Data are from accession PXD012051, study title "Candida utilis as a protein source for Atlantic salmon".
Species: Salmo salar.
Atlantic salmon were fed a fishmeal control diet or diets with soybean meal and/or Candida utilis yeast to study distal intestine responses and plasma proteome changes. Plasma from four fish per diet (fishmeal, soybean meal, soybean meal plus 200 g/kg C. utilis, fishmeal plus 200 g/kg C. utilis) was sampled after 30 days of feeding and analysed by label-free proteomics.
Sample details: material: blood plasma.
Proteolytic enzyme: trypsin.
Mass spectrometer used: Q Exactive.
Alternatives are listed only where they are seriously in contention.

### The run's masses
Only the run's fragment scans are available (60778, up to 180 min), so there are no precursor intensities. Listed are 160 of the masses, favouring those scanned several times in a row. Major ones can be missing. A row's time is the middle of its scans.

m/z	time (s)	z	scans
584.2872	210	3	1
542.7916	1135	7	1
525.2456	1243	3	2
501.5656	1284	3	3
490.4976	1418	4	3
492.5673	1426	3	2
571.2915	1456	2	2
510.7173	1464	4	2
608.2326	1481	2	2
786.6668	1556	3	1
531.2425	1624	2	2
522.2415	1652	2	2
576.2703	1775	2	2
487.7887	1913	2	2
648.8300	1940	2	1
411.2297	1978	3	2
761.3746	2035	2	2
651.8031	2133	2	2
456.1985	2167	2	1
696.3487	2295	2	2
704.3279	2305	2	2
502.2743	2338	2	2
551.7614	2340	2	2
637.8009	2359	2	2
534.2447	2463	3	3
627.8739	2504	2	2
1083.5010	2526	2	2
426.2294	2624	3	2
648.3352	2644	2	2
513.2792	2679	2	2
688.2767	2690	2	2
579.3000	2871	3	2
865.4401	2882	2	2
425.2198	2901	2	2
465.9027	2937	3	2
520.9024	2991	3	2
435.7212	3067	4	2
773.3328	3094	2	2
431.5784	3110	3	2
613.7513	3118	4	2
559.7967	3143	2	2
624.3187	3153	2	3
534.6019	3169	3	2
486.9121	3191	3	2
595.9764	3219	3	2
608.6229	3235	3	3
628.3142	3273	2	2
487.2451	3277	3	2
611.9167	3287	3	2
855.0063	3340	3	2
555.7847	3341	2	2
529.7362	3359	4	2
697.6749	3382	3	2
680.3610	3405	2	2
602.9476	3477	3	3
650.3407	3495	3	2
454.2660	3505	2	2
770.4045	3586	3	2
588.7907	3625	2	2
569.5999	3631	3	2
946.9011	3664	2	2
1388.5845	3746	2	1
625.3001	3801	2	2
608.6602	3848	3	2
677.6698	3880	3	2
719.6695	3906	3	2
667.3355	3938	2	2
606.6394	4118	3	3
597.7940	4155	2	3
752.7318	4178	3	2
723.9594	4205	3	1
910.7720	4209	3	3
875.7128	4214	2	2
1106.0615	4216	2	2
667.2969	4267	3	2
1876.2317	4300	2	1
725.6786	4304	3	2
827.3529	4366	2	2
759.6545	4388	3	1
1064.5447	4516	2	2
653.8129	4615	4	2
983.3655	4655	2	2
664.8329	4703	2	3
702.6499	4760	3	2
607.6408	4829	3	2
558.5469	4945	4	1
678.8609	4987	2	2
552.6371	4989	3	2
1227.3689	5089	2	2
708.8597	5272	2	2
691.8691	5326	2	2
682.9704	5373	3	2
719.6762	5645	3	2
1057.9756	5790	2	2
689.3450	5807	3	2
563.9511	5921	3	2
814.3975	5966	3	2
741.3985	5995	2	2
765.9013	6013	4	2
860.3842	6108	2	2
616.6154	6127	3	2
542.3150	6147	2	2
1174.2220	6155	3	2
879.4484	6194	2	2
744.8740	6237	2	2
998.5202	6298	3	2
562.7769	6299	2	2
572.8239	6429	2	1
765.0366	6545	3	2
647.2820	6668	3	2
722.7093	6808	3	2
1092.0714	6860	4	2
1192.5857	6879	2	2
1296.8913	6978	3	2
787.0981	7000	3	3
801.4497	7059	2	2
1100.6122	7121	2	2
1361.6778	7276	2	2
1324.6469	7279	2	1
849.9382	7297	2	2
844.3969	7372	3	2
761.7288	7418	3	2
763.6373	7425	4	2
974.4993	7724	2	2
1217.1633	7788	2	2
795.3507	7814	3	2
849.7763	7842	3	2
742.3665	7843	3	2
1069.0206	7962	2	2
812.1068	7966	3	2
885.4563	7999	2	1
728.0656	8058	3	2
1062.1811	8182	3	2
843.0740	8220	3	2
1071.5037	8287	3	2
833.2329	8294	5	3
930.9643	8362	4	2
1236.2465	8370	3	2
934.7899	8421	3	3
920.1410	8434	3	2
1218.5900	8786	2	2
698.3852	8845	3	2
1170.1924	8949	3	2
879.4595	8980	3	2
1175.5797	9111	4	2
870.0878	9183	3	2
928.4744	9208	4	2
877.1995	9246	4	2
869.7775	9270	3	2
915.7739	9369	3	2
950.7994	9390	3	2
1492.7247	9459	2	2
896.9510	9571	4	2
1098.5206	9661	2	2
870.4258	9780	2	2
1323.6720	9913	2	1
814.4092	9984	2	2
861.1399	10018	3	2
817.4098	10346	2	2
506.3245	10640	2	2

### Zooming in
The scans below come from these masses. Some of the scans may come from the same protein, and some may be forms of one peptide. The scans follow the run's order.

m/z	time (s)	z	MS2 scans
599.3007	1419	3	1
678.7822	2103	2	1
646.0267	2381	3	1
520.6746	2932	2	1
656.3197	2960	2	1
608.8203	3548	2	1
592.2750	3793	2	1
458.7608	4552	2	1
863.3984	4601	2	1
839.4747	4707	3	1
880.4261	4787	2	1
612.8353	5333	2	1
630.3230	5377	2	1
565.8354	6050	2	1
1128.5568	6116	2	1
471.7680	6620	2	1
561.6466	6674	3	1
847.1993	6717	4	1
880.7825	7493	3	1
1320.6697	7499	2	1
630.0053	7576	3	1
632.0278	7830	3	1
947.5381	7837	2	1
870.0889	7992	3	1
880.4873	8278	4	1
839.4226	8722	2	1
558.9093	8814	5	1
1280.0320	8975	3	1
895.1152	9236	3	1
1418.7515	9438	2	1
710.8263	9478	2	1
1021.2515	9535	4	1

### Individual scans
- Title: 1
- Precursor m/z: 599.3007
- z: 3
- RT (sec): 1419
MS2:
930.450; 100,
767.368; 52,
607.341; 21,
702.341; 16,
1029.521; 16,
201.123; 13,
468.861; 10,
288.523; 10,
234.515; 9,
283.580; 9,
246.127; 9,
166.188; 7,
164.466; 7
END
Possible peptides:
- VELRETSDVC[Carbamidomethyl]SSASKK - low
Explained peaks:
607.34 → y6
767.37 → y7
930.45 → b8
1029.52 → b9
201.12 → a2

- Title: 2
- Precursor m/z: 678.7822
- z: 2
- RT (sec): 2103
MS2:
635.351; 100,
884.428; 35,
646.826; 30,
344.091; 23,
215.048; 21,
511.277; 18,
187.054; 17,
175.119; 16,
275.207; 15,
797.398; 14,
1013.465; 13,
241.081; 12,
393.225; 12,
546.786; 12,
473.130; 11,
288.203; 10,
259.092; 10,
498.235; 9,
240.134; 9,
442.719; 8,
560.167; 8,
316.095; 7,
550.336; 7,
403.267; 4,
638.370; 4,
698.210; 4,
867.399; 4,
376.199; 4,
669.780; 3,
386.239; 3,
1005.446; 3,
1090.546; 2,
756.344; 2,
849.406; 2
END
Possible peptides:
- C[Pyro-carbamidomethyl]AEESC[Carbamidomethyl]SFQKK - medium
Explained peaks:
275.21 → y2
403.27 → y3
550.34 → y4
797.40 → y6
884.43 → y7
442.72 → y7(2+)
1013.47 → y8
215.05 → b2
344.09 → b3
473.13 → b4
560.17 → b5
386.24 → y3-17
867.40 → y7-17
498.24 → y8-18(2+)
187.05 → a2
316.10 → a3
669.78 → precursor-18(2+)
241.08 → int. EE-18
259.09 → int. EE

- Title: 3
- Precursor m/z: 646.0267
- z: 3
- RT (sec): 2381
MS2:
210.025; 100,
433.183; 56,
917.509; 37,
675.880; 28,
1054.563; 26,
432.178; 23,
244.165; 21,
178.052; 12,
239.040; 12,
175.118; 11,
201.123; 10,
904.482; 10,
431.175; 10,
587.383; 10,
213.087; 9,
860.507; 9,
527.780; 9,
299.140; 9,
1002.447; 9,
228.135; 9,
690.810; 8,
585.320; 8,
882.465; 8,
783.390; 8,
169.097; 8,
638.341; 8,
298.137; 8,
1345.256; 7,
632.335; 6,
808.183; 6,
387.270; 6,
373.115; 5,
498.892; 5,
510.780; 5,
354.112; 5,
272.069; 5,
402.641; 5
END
Possible peptides:
- KVELDPAKHGGTDTVLVR at M+1 - fairly high
Explained peaks:
175.12 → y1
387.27 → y3
587.38 → y5
917.51 → y9
1054.56 → y10
527.78 → y10(2+)
675.88 → y13(2+)
585.32 → b5

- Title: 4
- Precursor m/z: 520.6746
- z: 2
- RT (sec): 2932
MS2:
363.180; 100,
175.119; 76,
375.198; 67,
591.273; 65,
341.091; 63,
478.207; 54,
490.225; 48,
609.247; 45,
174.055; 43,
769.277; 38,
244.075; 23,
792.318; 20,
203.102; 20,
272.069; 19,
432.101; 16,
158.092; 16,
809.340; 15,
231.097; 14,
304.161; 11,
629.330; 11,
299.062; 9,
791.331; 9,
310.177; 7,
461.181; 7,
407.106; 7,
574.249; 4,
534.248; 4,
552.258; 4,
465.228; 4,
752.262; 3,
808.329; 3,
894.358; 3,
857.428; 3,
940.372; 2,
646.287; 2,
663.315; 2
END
Possible peptides:
- [Gln->pyro-Glu]-QC[Carbamidomethyl]C[Carbamidomethyl]MDGMR - high
Explained peaks:
175.12 → y1
363.18 → y3
478.21 → y4
609.25 → y5
769.28 → y6
272.07 → b2
432.10 → b3
158.09 → y1-17
461.18 → y4-17
231.10 → y4-17(2+)
244.08 → a2
407.11 → int. C[Carbamidomethyl]MD

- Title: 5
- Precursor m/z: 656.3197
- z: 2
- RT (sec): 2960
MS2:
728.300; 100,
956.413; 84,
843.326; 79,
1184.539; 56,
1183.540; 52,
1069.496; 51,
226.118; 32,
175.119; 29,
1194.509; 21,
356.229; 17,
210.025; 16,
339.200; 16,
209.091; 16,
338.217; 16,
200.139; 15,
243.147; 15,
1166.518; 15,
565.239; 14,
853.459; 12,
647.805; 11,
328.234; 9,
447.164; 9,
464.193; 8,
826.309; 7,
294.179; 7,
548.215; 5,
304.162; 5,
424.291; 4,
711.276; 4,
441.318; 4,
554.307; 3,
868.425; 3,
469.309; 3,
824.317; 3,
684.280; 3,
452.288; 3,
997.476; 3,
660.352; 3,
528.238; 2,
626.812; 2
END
Possible peptides:
- KNILDYTC[Carbamidomethyl]ER - high
Explained peaks:
175.12 → y1
304.16 → y2
464.19 → y3
565.24 → y4
728.30 → y5
843.33 → y6
956.41 → y7
1069.50 → y8
1183.54 → y9
243.15 → b2
356.23 → b3
469.31 → b4
447.16 → y3-17
548.22 → y4-17
711.28 → y5-17
826.31 → y6-17
1166.52 → y9-17
226.12 → b2-17
338.22 → b3-18
339.20 → b3-17
452.29 → b4-17
328.23 → a3
441.32 → a4
647.81 → precursor-17(2+)
1184.54 → y9 13C

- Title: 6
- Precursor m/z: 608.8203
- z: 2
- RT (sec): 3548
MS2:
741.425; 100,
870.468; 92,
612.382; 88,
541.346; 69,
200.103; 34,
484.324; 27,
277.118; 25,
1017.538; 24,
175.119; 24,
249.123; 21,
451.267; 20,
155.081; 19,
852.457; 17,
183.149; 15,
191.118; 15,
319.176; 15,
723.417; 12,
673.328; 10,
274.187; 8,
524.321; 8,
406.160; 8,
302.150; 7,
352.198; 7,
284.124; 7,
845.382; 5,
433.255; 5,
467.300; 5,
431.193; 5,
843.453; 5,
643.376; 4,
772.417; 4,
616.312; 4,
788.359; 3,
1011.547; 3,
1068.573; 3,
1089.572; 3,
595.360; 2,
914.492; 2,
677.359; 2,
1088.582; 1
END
Possible peptides:
- AGAFEEAGPIVR - high
Explained peaks:
175.12 → y1
274.19 → y2
484.32 → y4
541.35 → y5
612.38 → y6
741.43 → y7
870.47 → y8
1017.54 → y9
1088.58 → y10
200.10 → b3
467.30 → y4-17
524.32 → y5-17
595.36 → y6-17
723.42 → y7-18
852.46 → y8-18
155.08 → int. GP
249.12 → int. FE-28
277.12 → int. FE
406.16 → int. FEE

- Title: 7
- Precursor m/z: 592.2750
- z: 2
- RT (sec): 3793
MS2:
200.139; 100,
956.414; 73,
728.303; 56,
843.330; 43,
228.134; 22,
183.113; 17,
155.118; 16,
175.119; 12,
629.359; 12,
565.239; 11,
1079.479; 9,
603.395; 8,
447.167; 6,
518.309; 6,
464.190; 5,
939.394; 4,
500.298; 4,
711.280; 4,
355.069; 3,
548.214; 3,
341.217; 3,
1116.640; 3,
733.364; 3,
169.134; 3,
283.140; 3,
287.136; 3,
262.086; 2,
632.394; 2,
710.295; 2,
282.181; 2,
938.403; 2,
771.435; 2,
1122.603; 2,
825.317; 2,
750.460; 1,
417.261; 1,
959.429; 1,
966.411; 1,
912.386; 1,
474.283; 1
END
Compared with scan 5, the neutral mass is about 128.09 Da lighter. Shared peaks include scan 5's y1, y3, y4, y5, y6 and y7. Moved by the same mass: scan 5's b3 to 228.13 (b2 here), b4 to 341.22 (b3 here).
Possible peptides:
- NILDYTC[Carbamidomethyl]ER - high
Explained peaks:
175.12 → y1
464.19 → y3
565.24 → y4
728.30 → y5
843.33 → y6
956.41 → y7
228.13 → b2
341.22 → b3
287.14 → y2-17
447.17 → y3-17
548.21 → y4-17
710.30 → y5-18
711.28 → y5-17
825.32 → y6-18
938.40 → y7-18
939.39 → y7-17
200.14 → a2
262.09 → int. TC[Carbamidomethyl]

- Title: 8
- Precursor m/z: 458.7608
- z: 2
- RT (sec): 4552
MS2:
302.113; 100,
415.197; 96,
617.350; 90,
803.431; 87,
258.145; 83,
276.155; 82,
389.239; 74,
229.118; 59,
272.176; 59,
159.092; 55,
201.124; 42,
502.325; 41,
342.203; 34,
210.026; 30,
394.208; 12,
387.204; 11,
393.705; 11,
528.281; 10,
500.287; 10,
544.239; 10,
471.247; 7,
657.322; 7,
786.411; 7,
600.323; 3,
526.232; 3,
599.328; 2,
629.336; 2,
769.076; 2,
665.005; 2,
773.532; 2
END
Possible peptides:
- IWDIIEK - high
Explained peaks:
276.16 → y2
389.24 → y3
502.33 → y4
617.35 → y5
803.43 → y6
415.20 → b3
528.28 → b4
258.15 → y2-18
600.32 → y5-17
393.71 → y6-17(2+)
272.18 → a2
387.20 → a3
500.29 → a4
201.12 → int. DI-28
229.12 → int. DI
302.11 → int. WD
342.20 → int. DII
471.25 → int. DIIE
159.09 → immonium W

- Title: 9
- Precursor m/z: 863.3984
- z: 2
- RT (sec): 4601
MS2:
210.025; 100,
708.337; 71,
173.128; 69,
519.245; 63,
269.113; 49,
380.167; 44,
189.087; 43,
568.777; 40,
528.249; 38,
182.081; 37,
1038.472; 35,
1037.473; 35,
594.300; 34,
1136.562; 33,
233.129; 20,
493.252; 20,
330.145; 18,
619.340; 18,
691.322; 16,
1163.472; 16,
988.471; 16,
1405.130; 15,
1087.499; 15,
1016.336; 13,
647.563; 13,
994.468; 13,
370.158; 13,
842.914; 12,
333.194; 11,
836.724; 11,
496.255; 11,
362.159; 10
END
Possible peptides:
- NQHLTNPYSVAMTSY - high
Explained peaks:
182.08 → y1
269.11 → y2
370.16 → y3
380.17 → b3
493.25 → b4
594.30 → b5
708.34 → b6
528.25 → b9(2+)
362.16 → b3-18
691.32 → b6-17
1037.47 → b9-18
1038.47 → b9-17
519.25 → b9-18(2+)
568.78 → b10-18(2+)
189.09 → int. TS

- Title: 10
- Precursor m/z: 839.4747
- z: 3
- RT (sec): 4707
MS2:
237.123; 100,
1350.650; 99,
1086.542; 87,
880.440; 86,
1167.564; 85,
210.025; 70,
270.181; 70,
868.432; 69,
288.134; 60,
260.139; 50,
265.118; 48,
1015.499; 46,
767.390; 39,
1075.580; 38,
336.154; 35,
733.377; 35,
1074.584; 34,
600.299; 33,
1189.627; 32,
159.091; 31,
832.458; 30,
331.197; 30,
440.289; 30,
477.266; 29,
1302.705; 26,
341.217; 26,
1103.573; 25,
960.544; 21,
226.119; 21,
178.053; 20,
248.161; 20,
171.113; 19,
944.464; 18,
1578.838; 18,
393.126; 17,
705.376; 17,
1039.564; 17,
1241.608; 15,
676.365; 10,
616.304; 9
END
Possible peptides:
- VGLVAVDKGVYILNDKNQLTQTK - high
Explained peaks:
248.16 → y2
477.27 → y4
832.46 → y7
960.54 → y8
1075.58 → y9
1189.63 → y10
1302.71 → y11
1578.84 → y13
1074.58 → y19(2+)
270.18 → b3
440.29 → b5
341.22 → int. ILN

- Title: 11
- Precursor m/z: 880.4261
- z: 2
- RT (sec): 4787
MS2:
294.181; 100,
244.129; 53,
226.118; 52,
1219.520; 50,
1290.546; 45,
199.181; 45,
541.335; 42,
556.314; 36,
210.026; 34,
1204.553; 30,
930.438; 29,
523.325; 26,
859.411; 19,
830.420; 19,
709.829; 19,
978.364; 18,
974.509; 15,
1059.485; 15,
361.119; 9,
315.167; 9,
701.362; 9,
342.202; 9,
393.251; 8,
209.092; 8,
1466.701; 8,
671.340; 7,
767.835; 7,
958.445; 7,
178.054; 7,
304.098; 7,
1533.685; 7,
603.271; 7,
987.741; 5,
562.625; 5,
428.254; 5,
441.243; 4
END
Possible peptides:
- LLDKAC[Carbamidomethyl]EAGMDYVFK - high
Explained peaks:
294.18 → y2
393.25 → y3
556.31 → y4
671.34 → y5
859.41 → y7
930.44 → y8
1059.49 → y9
1219.52 → y10
1290.55 → y11
709.83 → y12(2+)
1533.69 → y13
342.20 → b3
541.34 → b5
701.36 → b6
830.42 → b7
1204.55 → b11
523.33 → b5-18
199.18 → a2
244.13 → int. DK
304.10 → int. GMD
315.17 → int. DKA
361.12 → int. AC[Carbamidomethyl]E
428.25 → int. LDKA

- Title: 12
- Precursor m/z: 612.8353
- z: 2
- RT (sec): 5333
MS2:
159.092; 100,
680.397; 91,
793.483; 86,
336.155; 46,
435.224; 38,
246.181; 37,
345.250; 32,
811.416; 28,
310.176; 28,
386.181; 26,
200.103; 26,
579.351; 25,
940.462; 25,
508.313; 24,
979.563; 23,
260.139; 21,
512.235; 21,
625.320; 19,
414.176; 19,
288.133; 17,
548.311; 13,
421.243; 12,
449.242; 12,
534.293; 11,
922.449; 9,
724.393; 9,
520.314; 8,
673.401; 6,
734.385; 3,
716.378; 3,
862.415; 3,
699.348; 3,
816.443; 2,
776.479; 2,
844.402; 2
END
Possible peptides:
- SGTWLTAYVVK - high
Explained peaks:
246.18 → y2
345.25 → y3
508.31 → y4
579.35 → y5
680.40 → y6
793.48 → y7
979.56 → y8
414.18 → b4-18
699.35 → b7-18
862.42 → b8-18
260.14 → int. TW-28
288.13 → int. TW
336.16 → int. TAY
435.22 → int. TAYV
449.24 → int. LTAY
159.09 → immonium W
Probable second peptide in the scan: DGLESVISDYK (2+), giving y2 310.18, y4 512.24, y5 625.32, y6 724.39, y7 811.42, y8 940.46

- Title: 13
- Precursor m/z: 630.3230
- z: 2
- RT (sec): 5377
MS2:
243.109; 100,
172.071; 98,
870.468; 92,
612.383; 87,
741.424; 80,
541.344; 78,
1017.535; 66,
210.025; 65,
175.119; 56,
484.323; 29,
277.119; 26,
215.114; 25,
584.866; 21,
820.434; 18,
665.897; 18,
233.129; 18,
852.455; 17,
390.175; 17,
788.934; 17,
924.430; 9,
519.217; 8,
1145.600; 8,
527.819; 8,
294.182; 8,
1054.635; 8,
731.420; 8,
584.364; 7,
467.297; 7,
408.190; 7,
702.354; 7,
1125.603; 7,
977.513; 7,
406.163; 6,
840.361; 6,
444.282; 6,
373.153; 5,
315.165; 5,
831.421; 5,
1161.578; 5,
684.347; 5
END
Compared with scan 6, this peptide measures about 43.01 Da heavier. Shared peaks include scan 6's y1, y4, y5, y6, y7, y8 and y9. Moved by the same mass: scan 6's b3 to 243.11.
Possible peptides:
- [Carbamyl]-AGAFEEAGPIVR - fairly high
Explained peaks:
175.12 → y1
484.32 → y4
541.34 → y5
612.38 → y6
741.42 → y7
870.47 → y8
1017.54 → y9
1145.60 → y11
172.07 → b2
243.11 → b3
390.18 → b4
519.22 → b5
467.30 → y4-17
852.46 → y8-18
215.11 → a3
277.12 → int. FE
406.16 → int. FEE

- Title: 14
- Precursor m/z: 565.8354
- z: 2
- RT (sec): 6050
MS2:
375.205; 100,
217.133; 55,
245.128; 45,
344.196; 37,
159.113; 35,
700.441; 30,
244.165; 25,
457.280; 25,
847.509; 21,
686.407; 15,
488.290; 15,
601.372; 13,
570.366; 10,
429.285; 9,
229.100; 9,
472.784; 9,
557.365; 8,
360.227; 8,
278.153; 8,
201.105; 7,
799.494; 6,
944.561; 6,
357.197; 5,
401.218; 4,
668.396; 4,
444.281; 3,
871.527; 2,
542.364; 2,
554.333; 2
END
Possible peptides:
- SVPFVIIPMK - high
Explained peaks:
278.15 → y2
375.21 → y3
488.29 → y4
601.37 → y5
700.44 → y6
847.51 → y7
944.56 → y8
472.78 → y8(2+)
357.20 → y3-18
159.11 → a2
201.11 → int. PM-28
217.13 → int. PF-28
229.10 → int. PM
245.13 → int. PF
344.20 → int. VPF
360.23 → int. FVI
457.28 → int. PFVI
570.37 → int. PFVII

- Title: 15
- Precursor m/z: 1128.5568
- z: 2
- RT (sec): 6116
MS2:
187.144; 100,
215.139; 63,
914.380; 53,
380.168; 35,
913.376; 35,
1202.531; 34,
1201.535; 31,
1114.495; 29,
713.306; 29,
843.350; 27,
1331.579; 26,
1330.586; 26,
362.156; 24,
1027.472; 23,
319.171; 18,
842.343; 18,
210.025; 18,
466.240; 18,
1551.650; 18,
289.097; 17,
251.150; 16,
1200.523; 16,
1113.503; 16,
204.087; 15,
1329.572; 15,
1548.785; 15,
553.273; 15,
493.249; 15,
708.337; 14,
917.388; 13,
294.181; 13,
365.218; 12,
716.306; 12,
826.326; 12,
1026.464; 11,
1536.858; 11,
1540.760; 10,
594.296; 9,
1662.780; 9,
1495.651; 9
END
Compared with scan 9, this peptide measures about 530.32 Da heavier. The peaks in common include scan 9's b3, b4, b5 and b6.
Possible peptides:
- NQHLTNPYSVAMTSYALAFK - fairly high
Explained peaks:
294.18 → y2
365.22 → y3
1548.79 → y14
380.17 → b3
493.25 → b4
594.30 → b5
708.34 → b6
362.16 → b3-18

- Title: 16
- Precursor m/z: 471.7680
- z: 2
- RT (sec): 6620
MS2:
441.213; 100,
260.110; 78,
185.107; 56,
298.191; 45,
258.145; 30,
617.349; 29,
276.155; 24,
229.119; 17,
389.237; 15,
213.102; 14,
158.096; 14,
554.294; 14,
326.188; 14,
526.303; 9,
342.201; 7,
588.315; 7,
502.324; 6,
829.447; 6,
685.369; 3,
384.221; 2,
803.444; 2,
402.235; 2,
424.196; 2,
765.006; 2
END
Relative to scan 8, the neutral mass is about 26.01 Da heavier. Recurring here: that scan's y2, y3, y4, y5 and y6. Shifted by that mass: that scan's b3 to 441.21, b4 to 554.29.
Possible peptides:
- [Delta:H(2)C(2)]-IWDIIEK - fairly high
Explained peaks:
276.16 → y2
389.24 → y3
502.32 → y4
617.35 → y5
803.44 → y6
326.19 → b2
441.21 → b3
554.29 → b4
258.15 → y2-18
298.19 → a2
526.30 → a4
229.12 → int. DI
342.20 → int. DII

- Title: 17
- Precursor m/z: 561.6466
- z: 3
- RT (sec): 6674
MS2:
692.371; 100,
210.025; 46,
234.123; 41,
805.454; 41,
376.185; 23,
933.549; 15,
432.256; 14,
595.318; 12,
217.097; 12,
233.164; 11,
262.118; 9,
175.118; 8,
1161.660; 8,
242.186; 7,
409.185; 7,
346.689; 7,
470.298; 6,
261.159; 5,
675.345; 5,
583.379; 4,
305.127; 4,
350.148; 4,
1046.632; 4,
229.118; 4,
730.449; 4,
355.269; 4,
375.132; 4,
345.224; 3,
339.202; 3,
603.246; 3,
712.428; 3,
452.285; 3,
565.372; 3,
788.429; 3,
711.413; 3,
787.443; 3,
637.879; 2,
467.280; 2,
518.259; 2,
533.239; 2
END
Possible peptides:
- NFFLDLKLPYSAVR - high
Explained peaks:
175.12 → y1
345.22 → y3
432.26 → y4
595.32 → y5
692.37 → y6
346.69 → y6(2+)
805.45 → y7
933.55 → y8
467.28 → y8(2+)
1046.63 → y9
1161.66 → y10
637.88 → y11(2+)
711.41 → y12(2+)
262.12 → b2
409.19 → b3
675.35 → y6-17
787.44 → y7-18
788.43 → y7-17
234.12 → a2
229.12 → int. LD
233.16 → int. FL-28
242.19 → int. LK
261.16 → int. FL
355.27 → int. LKL
376.19 → int. FLD
470.30 → int. LDLK
518.26 → int. PYSAV

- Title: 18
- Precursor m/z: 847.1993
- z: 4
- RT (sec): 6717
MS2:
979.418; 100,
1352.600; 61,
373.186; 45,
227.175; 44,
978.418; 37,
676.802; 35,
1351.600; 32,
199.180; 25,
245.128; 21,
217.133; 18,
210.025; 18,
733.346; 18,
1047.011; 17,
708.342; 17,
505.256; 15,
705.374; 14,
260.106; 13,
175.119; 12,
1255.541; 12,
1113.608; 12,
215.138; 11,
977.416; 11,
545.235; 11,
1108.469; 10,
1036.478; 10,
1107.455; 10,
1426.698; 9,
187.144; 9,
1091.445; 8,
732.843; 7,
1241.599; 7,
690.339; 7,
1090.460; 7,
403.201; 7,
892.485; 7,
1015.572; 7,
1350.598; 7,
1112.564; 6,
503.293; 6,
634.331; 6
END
Possible peptides: no confident match

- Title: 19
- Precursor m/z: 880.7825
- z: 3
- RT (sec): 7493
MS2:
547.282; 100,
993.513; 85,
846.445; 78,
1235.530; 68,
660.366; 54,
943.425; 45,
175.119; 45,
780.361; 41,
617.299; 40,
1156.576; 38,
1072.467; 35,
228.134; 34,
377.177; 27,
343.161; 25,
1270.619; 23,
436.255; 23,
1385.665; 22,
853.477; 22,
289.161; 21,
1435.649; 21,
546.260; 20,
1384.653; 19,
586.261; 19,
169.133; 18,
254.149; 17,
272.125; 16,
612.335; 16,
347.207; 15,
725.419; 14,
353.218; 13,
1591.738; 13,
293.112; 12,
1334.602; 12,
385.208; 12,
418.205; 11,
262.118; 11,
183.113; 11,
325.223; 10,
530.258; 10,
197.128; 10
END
Possible peptides:
- VQDVGLLQPVGVTVYEYYAQENR - high
Explained peaks:
175.12 → y1
289.16 → y2
418.21 → y3
546.26 → y4
617.30 → y5
780.36 → y6
943.43 → y7
1072.47 → y8
1235.53 → y9
1334.60 → y10
1435.65 → y11
1591.74 → y13
228.13 → b2
343.16 → b3
612.34 → b6
725.42 → b7
853.48 → b8
169.13 → int. PV-28
197.13 → int. PV
254.15 → int. PVG
272.13 → int. DVG
293.11 → int. YE
353.22 → int. PVGV
385.21 → int. DVGL
Probable second peptide in the scan: IGGFNNYFWIGLSDR (2+), giving y3 377.18, y5 547.28, y6 660.37, y7 846.45, y8 993.51, y9 1156.58, y10 1270.62, y11 1384.65

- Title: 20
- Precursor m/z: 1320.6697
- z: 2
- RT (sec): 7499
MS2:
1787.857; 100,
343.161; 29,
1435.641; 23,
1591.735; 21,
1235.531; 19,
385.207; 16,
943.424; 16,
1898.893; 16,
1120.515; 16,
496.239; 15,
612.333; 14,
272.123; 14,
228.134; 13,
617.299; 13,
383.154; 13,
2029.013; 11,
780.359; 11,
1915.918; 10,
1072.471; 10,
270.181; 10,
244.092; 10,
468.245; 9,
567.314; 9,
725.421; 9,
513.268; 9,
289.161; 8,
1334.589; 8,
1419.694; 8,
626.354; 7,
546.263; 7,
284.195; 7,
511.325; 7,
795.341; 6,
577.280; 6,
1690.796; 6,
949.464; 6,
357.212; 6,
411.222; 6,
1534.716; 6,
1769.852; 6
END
The same neutral mass as scan 19, in a different charge state and at about the same time. Shared peaks include scan 19's y5, y6, y7, y8, y9, y10, y11 and y13.
Possible peptides:
- VQDVGLLQPVGVTVYEYYAQENR - high
Explained peaks:
289.16 → y2
546.26 → y4
617.30 → y5
780.36 → y6
943.42 → y7
1072.47 → y8
1235.53 → y9
1334.59 → y10
1435.64 → y11
1534.72 → y12
1591.74 → y13
1690.80 → y14
1787.86 → y15
1915.92 → y16
2029.01 → y17
228.13 → b2
343.16 → b3
612.33 → b6
725.42 → b7
1769.85 → y15-18
1898.89 → y16-17
949.46 → y16-18(2+)
244.09 → int. QD
270.18 → int. VGL
272.12 → int. DVG
284.20 → int. GLL
357.21 → int. VGVT
385.21 → int. DVGL

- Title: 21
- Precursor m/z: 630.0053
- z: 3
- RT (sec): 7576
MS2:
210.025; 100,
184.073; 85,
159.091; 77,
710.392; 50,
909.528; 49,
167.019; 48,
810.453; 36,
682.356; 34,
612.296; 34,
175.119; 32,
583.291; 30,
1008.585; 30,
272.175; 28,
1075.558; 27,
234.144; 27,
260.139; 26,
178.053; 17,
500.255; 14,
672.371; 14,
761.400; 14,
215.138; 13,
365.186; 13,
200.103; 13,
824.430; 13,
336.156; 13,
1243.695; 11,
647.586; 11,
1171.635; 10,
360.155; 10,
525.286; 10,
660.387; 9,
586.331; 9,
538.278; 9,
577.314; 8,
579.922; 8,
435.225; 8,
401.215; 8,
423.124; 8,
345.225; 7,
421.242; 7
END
Relative to scan 12, the neutral mass is about 663.34 Da heavier. Moved by the same mass: that scan's y2 to 909.53 (y8 here), y3 to 1008.59 (y9 here), y4 to 1171.64 (y10 here).
Possible peptides:
- SGTWLTAYVVKVFAMSK - high
Explained peaks:
234.14 → y2
365.19 → y3
583.29 → y5
682.36 → y6
810.45 → y7
909.53 → y8
1008.59 → y9
1171.64 → y10
586.33 → y10(2+)
672.37 → y12(2+)
336.16 → int. TAY
401.22 → int. TWL
435.23 → int. TAYV
159.09 → immonium W

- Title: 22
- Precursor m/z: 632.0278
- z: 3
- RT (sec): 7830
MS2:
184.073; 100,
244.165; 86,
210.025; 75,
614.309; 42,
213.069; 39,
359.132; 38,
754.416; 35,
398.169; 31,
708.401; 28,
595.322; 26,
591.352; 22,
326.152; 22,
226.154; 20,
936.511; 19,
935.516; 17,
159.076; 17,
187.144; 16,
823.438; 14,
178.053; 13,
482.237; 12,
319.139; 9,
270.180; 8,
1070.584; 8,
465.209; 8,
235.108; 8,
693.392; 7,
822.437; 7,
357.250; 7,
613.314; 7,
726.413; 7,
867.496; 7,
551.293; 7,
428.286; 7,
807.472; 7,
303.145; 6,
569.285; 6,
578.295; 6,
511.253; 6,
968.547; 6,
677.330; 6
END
Possible peptides:
- GTGQGVLLVTTLYYAIPK - high
Explained peaks:
244.17 → y2
357.25 → y3
428.29 → y4
591.35 → y5
754.42 → y6
867.50 → y7
968.55 → y8
159.08 → b2
726.41 → b8
226.15 → y2-18
482.24 → b6-18
595.32 → b7-18
708.40 → b8-18
807.47 → b9-18
270.18 → int. GVL
398.17 → int. YYA
511.25 → int. LYYA

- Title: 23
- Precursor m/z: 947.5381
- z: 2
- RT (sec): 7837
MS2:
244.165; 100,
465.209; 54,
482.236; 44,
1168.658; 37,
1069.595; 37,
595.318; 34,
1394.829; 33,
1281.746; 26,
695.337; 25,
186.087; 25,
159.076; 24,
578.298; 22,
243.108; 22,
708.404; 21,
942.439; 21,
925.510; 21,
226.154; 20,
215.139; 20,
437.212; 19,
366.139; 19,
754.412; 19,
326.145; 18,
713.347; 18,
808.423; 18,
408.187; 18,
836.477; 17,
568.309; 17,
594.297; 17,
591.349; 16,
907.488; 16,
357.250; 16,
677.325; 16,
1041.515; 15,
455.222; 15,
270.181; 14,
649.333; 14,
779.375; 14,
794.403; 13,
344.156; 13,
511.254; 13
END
The same neutral mass as scan 22, at another charge and at about the same time. Shared peaks include scan 22's b2, y2, y3, y5 and y6.
Possible peptides:
- GTGQGVLLVTTLYYAIPK - high
Explained peaks:
244.17 → y2
357.25 → y3
591.35 → y5
754.41 → y6
1069.60 → y9
1168.66 → y10
1281.75 → y11
1394.83 → y12
159.08 → b2
344.16 → b4
226.15 → y2-18
326.15 → b4-18
482.24 → b6-18
595.32 → b7-18
708.40 → b8-18
186.09 → int. GQ
215.14 → int. TL
243.11 → int. GQG
270.18 → int. GVL
511.25 → int. LYYA

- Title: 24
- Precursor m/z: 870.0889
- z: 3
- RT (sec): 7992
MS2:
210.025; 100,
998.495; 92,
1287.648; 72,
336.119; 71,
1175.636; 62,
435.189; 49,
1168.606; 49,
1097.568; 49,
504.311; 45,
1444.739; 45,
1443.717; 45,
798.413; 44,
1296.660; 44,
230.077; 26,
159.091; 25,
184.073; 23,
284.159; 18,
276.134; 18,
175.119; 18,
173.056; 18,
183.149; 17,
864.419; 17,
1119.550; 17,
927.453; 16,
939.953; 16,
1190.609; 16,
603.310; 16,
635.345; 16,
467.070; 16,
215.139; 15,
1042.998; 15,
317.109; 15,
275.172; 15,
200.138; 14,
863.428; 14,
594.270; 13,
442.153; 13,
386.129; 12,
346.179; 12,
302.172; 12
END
Possible peptides:
- GGDSSTQSTIMVFQAVAEYMTKAGK at M+1 - high
Explained peaks:
275.17 → y3
504.31 → y5
635.35 → y6
798.41 → y7
927.45 → y8
998.50 → y9
1097.57 → y10
1168.61 → y11
1296.66 → y12
1443.72 → y13
230.08 → b3
317.11 → b4
386.13 → b5-18
284.16 → int. STI-18
302.17 → int. STI
346.18 → int. TIM

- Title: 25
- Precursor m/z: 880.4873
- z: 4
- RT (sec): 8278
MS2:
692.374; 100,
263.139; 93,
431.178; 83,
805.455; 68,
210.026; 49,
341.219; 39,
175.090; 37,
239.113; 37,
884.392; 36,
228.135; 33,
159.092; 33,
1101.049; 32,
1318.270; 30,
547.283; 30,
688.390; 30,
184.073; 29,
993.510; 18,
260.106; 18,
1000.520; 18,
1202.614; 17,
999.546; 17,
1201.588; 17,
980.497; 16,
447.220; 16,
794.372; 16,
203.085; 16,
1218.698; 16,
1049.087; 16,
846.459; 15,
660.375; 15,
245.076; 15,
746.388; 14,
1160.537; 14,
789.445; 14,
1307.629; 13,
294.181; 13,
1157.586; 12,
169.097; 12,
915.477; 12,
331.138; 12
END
Possible peptides:
- THGIC[Carbamidomethyl]VSEPLTLIVWKN[Deamidated]FFLDLKLPYSAVR at M+1 - low
- THGIC[Carbamidomethyl]VSEPLTLIVWKNFFLDLKLPYSAVR at M+2 - very low
Deamidation and a 13C precursor both add about 1 Da.
Explained peaks for the leading candidate:
692.37 → y6
805.46 → y7
999.55 → y16(2+)
1049.09 → y17(2+)
239.11 → b2
884.39 → b8
159.09 → immonium W

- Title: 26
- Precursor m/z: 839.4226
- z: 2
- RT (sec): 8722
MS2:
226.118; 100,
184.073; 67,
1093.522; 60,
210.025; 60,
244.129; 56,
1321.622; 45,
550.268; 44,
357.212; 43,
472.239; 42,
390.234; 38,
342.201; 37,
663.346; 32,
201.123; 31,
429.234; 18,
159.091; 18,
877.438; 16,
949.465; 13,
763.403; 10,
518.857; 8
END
Possible peptides:
- [Carbamyl]-SLIDISEDVLC[Carbamidomethyl]SGVK - fairly high
Explained peaks:
390.23 → y4
550.27 → y5
663.35 → y6
877.44 → y8
1093.52 → y10
1321.62 → y12
244.13 → b2
357.21 → b3
472.24 → b4
226.12 → b2-18
201.12 → int. IS
342.20 → int. LID
429.23 → int. IDIS

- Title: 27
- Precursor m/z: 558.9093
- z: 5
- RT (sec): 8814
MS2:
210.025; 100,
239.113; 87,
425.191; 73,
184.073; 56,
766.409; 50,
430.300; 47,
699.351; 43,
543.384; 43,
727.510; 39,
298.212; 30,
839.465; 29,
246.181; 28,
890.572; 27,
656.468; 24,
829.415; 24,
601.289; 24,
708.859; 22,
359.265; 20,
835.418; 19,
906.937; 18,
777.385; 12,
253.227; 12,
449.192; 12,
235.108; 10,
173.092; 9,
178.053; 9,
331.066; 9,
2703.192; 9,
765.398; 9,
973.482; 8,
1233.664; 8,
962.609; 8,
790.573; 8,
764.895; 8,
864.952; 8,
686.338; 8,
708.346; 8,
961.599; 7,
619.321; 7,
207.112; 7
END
Possible peptides:
- THWPVSENHLLTLEATAYALLALVK - high
Explained peaks:
246.18 → y2
359.27 → y3
430.30 → y4
543.38 → y5
656.47 → y6
727.51 → y7
890.57 → y8
961.60 → y9
239.11 → b2
425.19 → b3
708.35 → b6
601.29 → b10(2+)
764.90 → b13(2+)
829.42 → b14(2+)
699.35 → b12-18(2+)
173.09 → int. AT
207.11 → int. AY-28
235.11 → int. AY
298.21 → int. ALL
765.40 → b13(2+) 13C
962.61 → y9 13C

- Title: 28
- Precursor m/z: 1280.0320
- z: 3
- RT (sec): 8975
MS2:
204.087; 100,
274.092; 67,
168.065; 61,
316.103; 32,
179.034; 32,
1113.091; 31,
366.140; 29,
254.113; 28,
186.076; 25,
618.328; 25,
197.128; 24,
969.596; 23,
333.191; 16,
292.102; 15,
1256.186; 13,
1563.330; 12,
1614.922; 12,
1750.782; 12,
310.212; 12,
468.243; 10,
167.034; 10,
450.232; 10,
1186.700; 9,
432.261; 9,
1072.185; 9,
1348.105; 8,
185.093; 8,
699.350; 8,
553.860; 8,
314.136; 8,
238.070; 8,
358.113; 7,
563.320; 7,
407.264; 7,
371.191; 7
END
Possible peptides:
- ITLPSSITSWQITAIGLSN[Deamidated]THGIC[Carbamidomethyl]VSEPLTLIVWK at M+1 - very low
- ITLPSSITSWQITAIGLSNTHGIC[Carbamidomethyl]VSEPLTLIVWK at M+2 - very low
Deamidation and a 13C precursor both add about 1 Da.
Explained peaks for the leading candidate:
333.19 → y2
432.26 → y3
969.60 → y8
1614.92 → y14
1113.09 → y20(2+)
1563.33 → y28(2+)
197.13 → b2-18
310.21 → b3-18
407.26 → b4-18
314.14 → int. SEP

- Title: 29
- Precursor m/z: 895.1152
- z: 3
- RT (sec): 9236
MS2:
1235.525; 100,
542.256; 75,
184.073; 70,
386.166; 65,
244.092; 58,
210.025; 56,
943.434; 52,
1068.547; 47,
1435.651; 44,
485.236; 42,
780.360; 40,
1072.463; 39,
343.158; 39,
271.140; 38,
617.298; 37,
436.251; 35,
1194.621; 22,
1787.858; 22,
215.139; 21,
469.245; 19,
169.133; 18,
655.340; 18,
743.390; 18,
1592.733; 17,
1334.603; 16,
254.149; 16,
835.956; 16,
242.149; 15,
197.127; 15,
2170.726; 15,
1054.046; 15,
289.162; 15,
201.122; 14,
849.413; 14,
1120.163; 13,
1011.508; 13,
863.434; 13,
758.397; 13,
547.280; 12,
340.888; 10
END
Relative to scan 19, the neutral mass is about 43.00 Da heavier. Shared peaks include that scan's y2, y5, y6, y7, y8, y9, y10 and y11. Shifted by that mass: that scan's b2 to 271.14, b3 to 386.17, b6 to 655.34.
Possible peptides:
- [Carbamyl]-VQDVGLLQPVGVTVYEYYAQENR - fairly high
Explained peaks:
289.16 → y2
617.30 → y5
780.36 → y6
943.43 → y7
1072.46 → y8
1235.53 → y9
1334.60 → y10
1435.65 → y11
1787.86 → y15
271.14 → b2
386.17 → b3
485.24 → b4
542.26 → b5
655.34 → b6
169.13 → int. PV-28
197.13 → int. PV
201.12 → int. VT
242.15 → int. LQ
244.09 → int. QD
254.15 → int. PVG
343.16 → int. QDV

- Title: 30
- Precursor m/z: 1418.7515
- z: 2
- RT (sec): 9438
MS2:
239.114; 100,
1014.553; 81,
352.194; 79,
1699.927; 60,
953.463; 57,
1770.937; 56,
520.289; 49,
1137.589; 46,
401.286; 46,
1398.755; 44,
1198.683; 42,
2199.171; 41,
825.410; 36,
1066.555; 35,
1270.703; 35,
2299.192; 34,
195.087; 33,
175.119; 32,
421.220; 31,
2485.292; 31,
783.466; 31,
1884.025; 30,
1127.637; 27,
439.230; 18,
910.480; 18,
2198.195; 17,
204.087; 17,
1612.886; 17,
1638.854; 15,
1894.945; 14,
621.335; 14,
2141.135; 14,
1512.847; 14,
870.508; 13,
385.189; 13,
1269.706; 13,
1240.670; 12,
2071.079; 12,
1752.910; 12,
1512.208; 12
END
Possible peptides:
- THISVTGEQLASTIEAAISGSPLGDLLR - high
Explained peaks:
175.12 → y1
401.29 → y3
783.47 → y7
870.51 → y8
1014.55 → y10
1127.64 → y11
1198.68 → y12
1269.71 → y13
1398.76 → y14
1612.89 → y16
1699.93 → y17
1770.94 → y18
1884.03 → y19
2141.14 → y21
2198.20 → y22
2299.19 → y23
2485.29 → y25
239.11 → b2
352.19 → b3
439.23 → b4
825.41 → b8
953.46 → b9
1066.56 → b10
1137.59 → b11
1638.85 → b16
421.22 → b4-18
520.29 → b5-18
621.34 → b6-18

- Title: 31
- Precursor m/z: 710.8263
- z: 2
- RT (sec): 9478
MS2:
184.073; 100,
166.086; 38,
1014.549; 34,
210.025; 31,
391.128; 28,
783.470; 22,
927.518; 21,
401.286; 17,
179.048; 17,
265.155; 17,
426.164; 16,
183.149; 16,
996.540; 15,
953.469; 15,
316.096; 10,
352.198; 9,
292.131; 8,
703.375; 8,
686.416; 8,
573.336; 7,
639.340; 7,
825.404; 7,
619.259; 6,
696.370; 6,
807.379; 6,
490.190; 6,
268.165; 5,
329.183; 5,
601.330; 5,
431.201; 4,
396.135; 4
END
Possible peptides:
- DSMGVFYDAGLVF - fairly high
Explained peaks:
166.09 → y1
265.16 → y2
391.13 → b4
490.19 → b5
316.10 → b3-18
619.26 → b6-18
426.16 → int. FYD

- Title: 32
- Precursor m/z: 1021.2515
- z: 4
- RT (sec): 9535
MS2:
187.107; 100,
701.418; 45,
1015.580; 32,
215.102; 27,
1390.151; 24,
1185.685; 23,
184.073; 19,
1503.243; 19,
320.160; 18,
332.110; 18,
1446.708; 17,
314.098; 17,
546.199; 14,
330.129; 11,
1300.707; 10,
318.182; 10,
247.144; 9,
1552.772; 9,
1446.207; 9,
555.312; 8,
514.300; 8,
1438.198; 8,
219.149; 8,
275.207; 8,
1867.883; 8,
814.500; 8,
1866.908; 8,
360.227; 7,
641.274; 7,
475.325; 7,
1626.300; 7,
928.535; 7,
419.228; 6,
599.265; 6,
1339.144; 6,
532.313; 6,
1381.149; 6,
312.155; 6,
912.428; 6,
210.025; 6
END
Possible peptides:
- DVDDTLTAFVLITMQEAHTIC[Carbamidomethyl]EN[Deamidated]YDGISNLPESIKK - medium
- DVDDTLTAFVLITMQ[Deamidated]EAHTIC[Carbamidomethyl]ENYDGISNLPESIKK - very low
- DVDDTLTAFVLITMQEAHTIC[Carbamidomethyl]ENYDGISNLPESIKK at M+1 - very low
Explained peaks for the leading candidate:
275.21 → y2
475.33 → y4
701.42 → y6
814.50 → y7
928.54 → y8
1015.58 → y9
1185.69 → y11
1300.71 → y12
1867.88 → y16
1390.15 → y24(2+)
1446.71 → y25(2+)
1503.24 → y26(2+)
1552.77 → y27(2+)
1626.30 → y28(2+)
215.10 → b2
330.13 → b3
546.20 → b5
1381.15 → y24-18(2+)
1438.20 → y25-17(2+)
641.27 → b6-18
187.11 → a2
219.15 → int. FV-28
247.14 → int. FV
314.10 → int. DDT-18
318.18 → int. AFV
320.16 → int. TAF
332.11 → int. DDT
360.23 → int. FVL
419.23 → int. TAFV
555.31 → int. PESIK

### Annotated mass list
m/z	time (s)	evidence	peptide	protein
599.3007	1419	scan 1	VELRETSDVC[Carbamidomethyl]SSASKK (uncertain)	Complement C3 isoform X1 (A0A1S3L7F1), if the peptide is right
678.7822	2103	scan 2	C[Pyro-carbamidomethyl]AEESC[Carbamidomethyl]SFQKK (uncertain)	Complement C3 isoform X1 (A0A1S3L7F1), if the peptide is right
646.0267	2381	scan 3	KVELDPAKHGGTDTVLVR at M+1	Complement C3 isoform X1 (A0A1S3L7F1)
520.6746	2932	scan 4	[Gln->pyro-Glu]-QC[Carbamidomethyl]C[Carbamidomethyl]MDGMR	Complement C3 isoform X1 (A0A1S3L7F1)
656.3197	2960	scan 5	KNILDYTC[Carbamidomethyl]ER	Complement C3 isoform X1 (A0A1S3L7F1)
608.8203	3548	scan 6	AGAFEEAGPIVR	Complement C3 isoform X1 (A0A1S3L7F1)
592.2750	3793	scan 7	NILDYTC[Carbamidomethyl]ER	Complement C3 isoform X1 (A0A1S3L7F1)
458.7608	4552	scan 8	IWDIIEK	Complement C3 isoform X1 (A0A1S3L7F1)
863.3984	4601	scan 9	NQHLTNPYSVAMTSY	Complement C3 isoform X1 (A0A1S3L7F1)
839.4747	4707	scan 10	VGLVAVDKGVYILNDKNQLTQTK	Complement C3 isoform X1 (A0A1S3L7F1)
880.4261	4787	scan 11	LLDKAC[Carbamidomethyl]EAGMDYVFK	Complement C3 isoform X1 (A0A1S3L7F1)
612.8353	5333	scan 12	SGTWLTAYVVK	Complement C3 isoform X1 (A0A1S3L7F1)
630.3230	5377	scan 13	[Carbamyl]-AGAFEEAGPIVR	Complement C3 isoform X1 (A0A1S3L7F1)
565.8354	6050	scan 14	SVPFVIIPMK	Complement C3 isoform X1 (A0A1S3L7F1)
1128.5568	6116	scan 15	NQHLTNPYSVAMTSYALAFK	Complement C3 isoform X1 (A0A1S3L7F1)
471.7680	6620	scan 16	[Delta:H(2)C(2)]-IWDIIEK	Complement C3 isoform X1 (A0A1S3L7F1)
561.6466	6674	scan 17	NFFLDLKLPYSAVR	Complement C3 isoform X1 (A0A1S3L7F1)
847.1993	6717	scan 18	no label	-
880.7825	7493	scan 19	VQDVGLLQPVGVTVYEYYAQENR	Complement C3 isoform X1 (A0A1S3L7F1)
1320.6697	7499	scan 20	VQDVGLLQPVGVTVYEYYAQENR	Complement C3 isoform X1 (A0A1S3L7F1)
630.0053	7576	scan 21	SGTWLTAYVVKVFAMSK	Complement C3 isoform X1 (A0A1S3L7F1)
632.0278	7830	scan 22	GTGQGVLLVTTLYYAIPK	Complement C3 isoform X1 (A0A1S3L7F1)
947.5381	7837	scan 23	GTGQGVLLVTTLYYAIPK	Complement C3 isoform X1 (A0A1S3L7F1)
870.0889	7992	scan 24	GGDSSTQSTIMVFQAVAEYMTKAGK at M+1	Complement C3 isoform X1 (A0A1S3L7F1)
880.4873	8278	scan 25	THGIC[Carbamidomethyl]VSEPLTLIVWKN[Deamidated]FFLDLKLPYSAVR at M+1 (only a guess)	Complement C3 isoform X1 (A0A1S3L7F1), if the peptide is right
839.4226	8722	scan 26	[Carbamyl]-SLIDISEDVLC[Carbamidomethyl]SGVK	Complement C3 isoform X1 (A0A1S3L7F1)
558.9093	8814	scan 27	THWPVSENHLLTLEATAYALLALVK	Complement C3 isoform X1 (A0A1S3L7F1)
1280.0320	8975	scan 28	ITLPSSITSWQITAIGLSN[Deamidated]THGIC[Carbamidomethyl]VSEPLTLIVWK at M+1 (only a guess)	Complement C3 isoform X1 (A0A1S3L7F1), if the peptide is right
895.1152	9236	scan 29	[Carbamyl]-VQDVGLLQPVGVTVYEYYAQENR	Complement C3 isoform X1 (A0A1S3L7F1)
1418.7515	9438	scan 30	THISVTGEQLASTIEAAISGSPLGDLLR	Complement C3 isoform X1 (A0A1S3L7F1)
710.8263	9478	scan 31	DSMGVFYDAGLVF	Complement C3 isoform X1 (A0A1S3L7F1)
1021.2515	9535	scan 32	DVDDTLTAFVLITMQEAHTIC[Carbamidomethyl]EN[Deamidated]YDGISNLPESIKK (modification uncertain)	Complement C3 isoform X1 (A0A1S3L7F1)

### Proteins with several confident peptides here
- Scans 3, 4, 5, 6, 7, 8, 9, 10, 11, 12, 13, 14, 15, 16, 17, 19, 20, 21, 22, 23, 24, 26, 27, 29, 30, 31 and 32: 22 peptides of Complement C3 isoform X1 (LOC106564830, A0A1S3L7F1). These scans cover residues 586-615, 627-639, 684-701, 821-834, 887-896, 936-953, 968-995, 1064-1095, 1127-1162, 1171-1190, 1207-1243, 1253-1277, 1325-1342, 1454-1476 and 1520-1534 of its 1652 residues. Scans 1, 2, 25 and 28 may belong here too.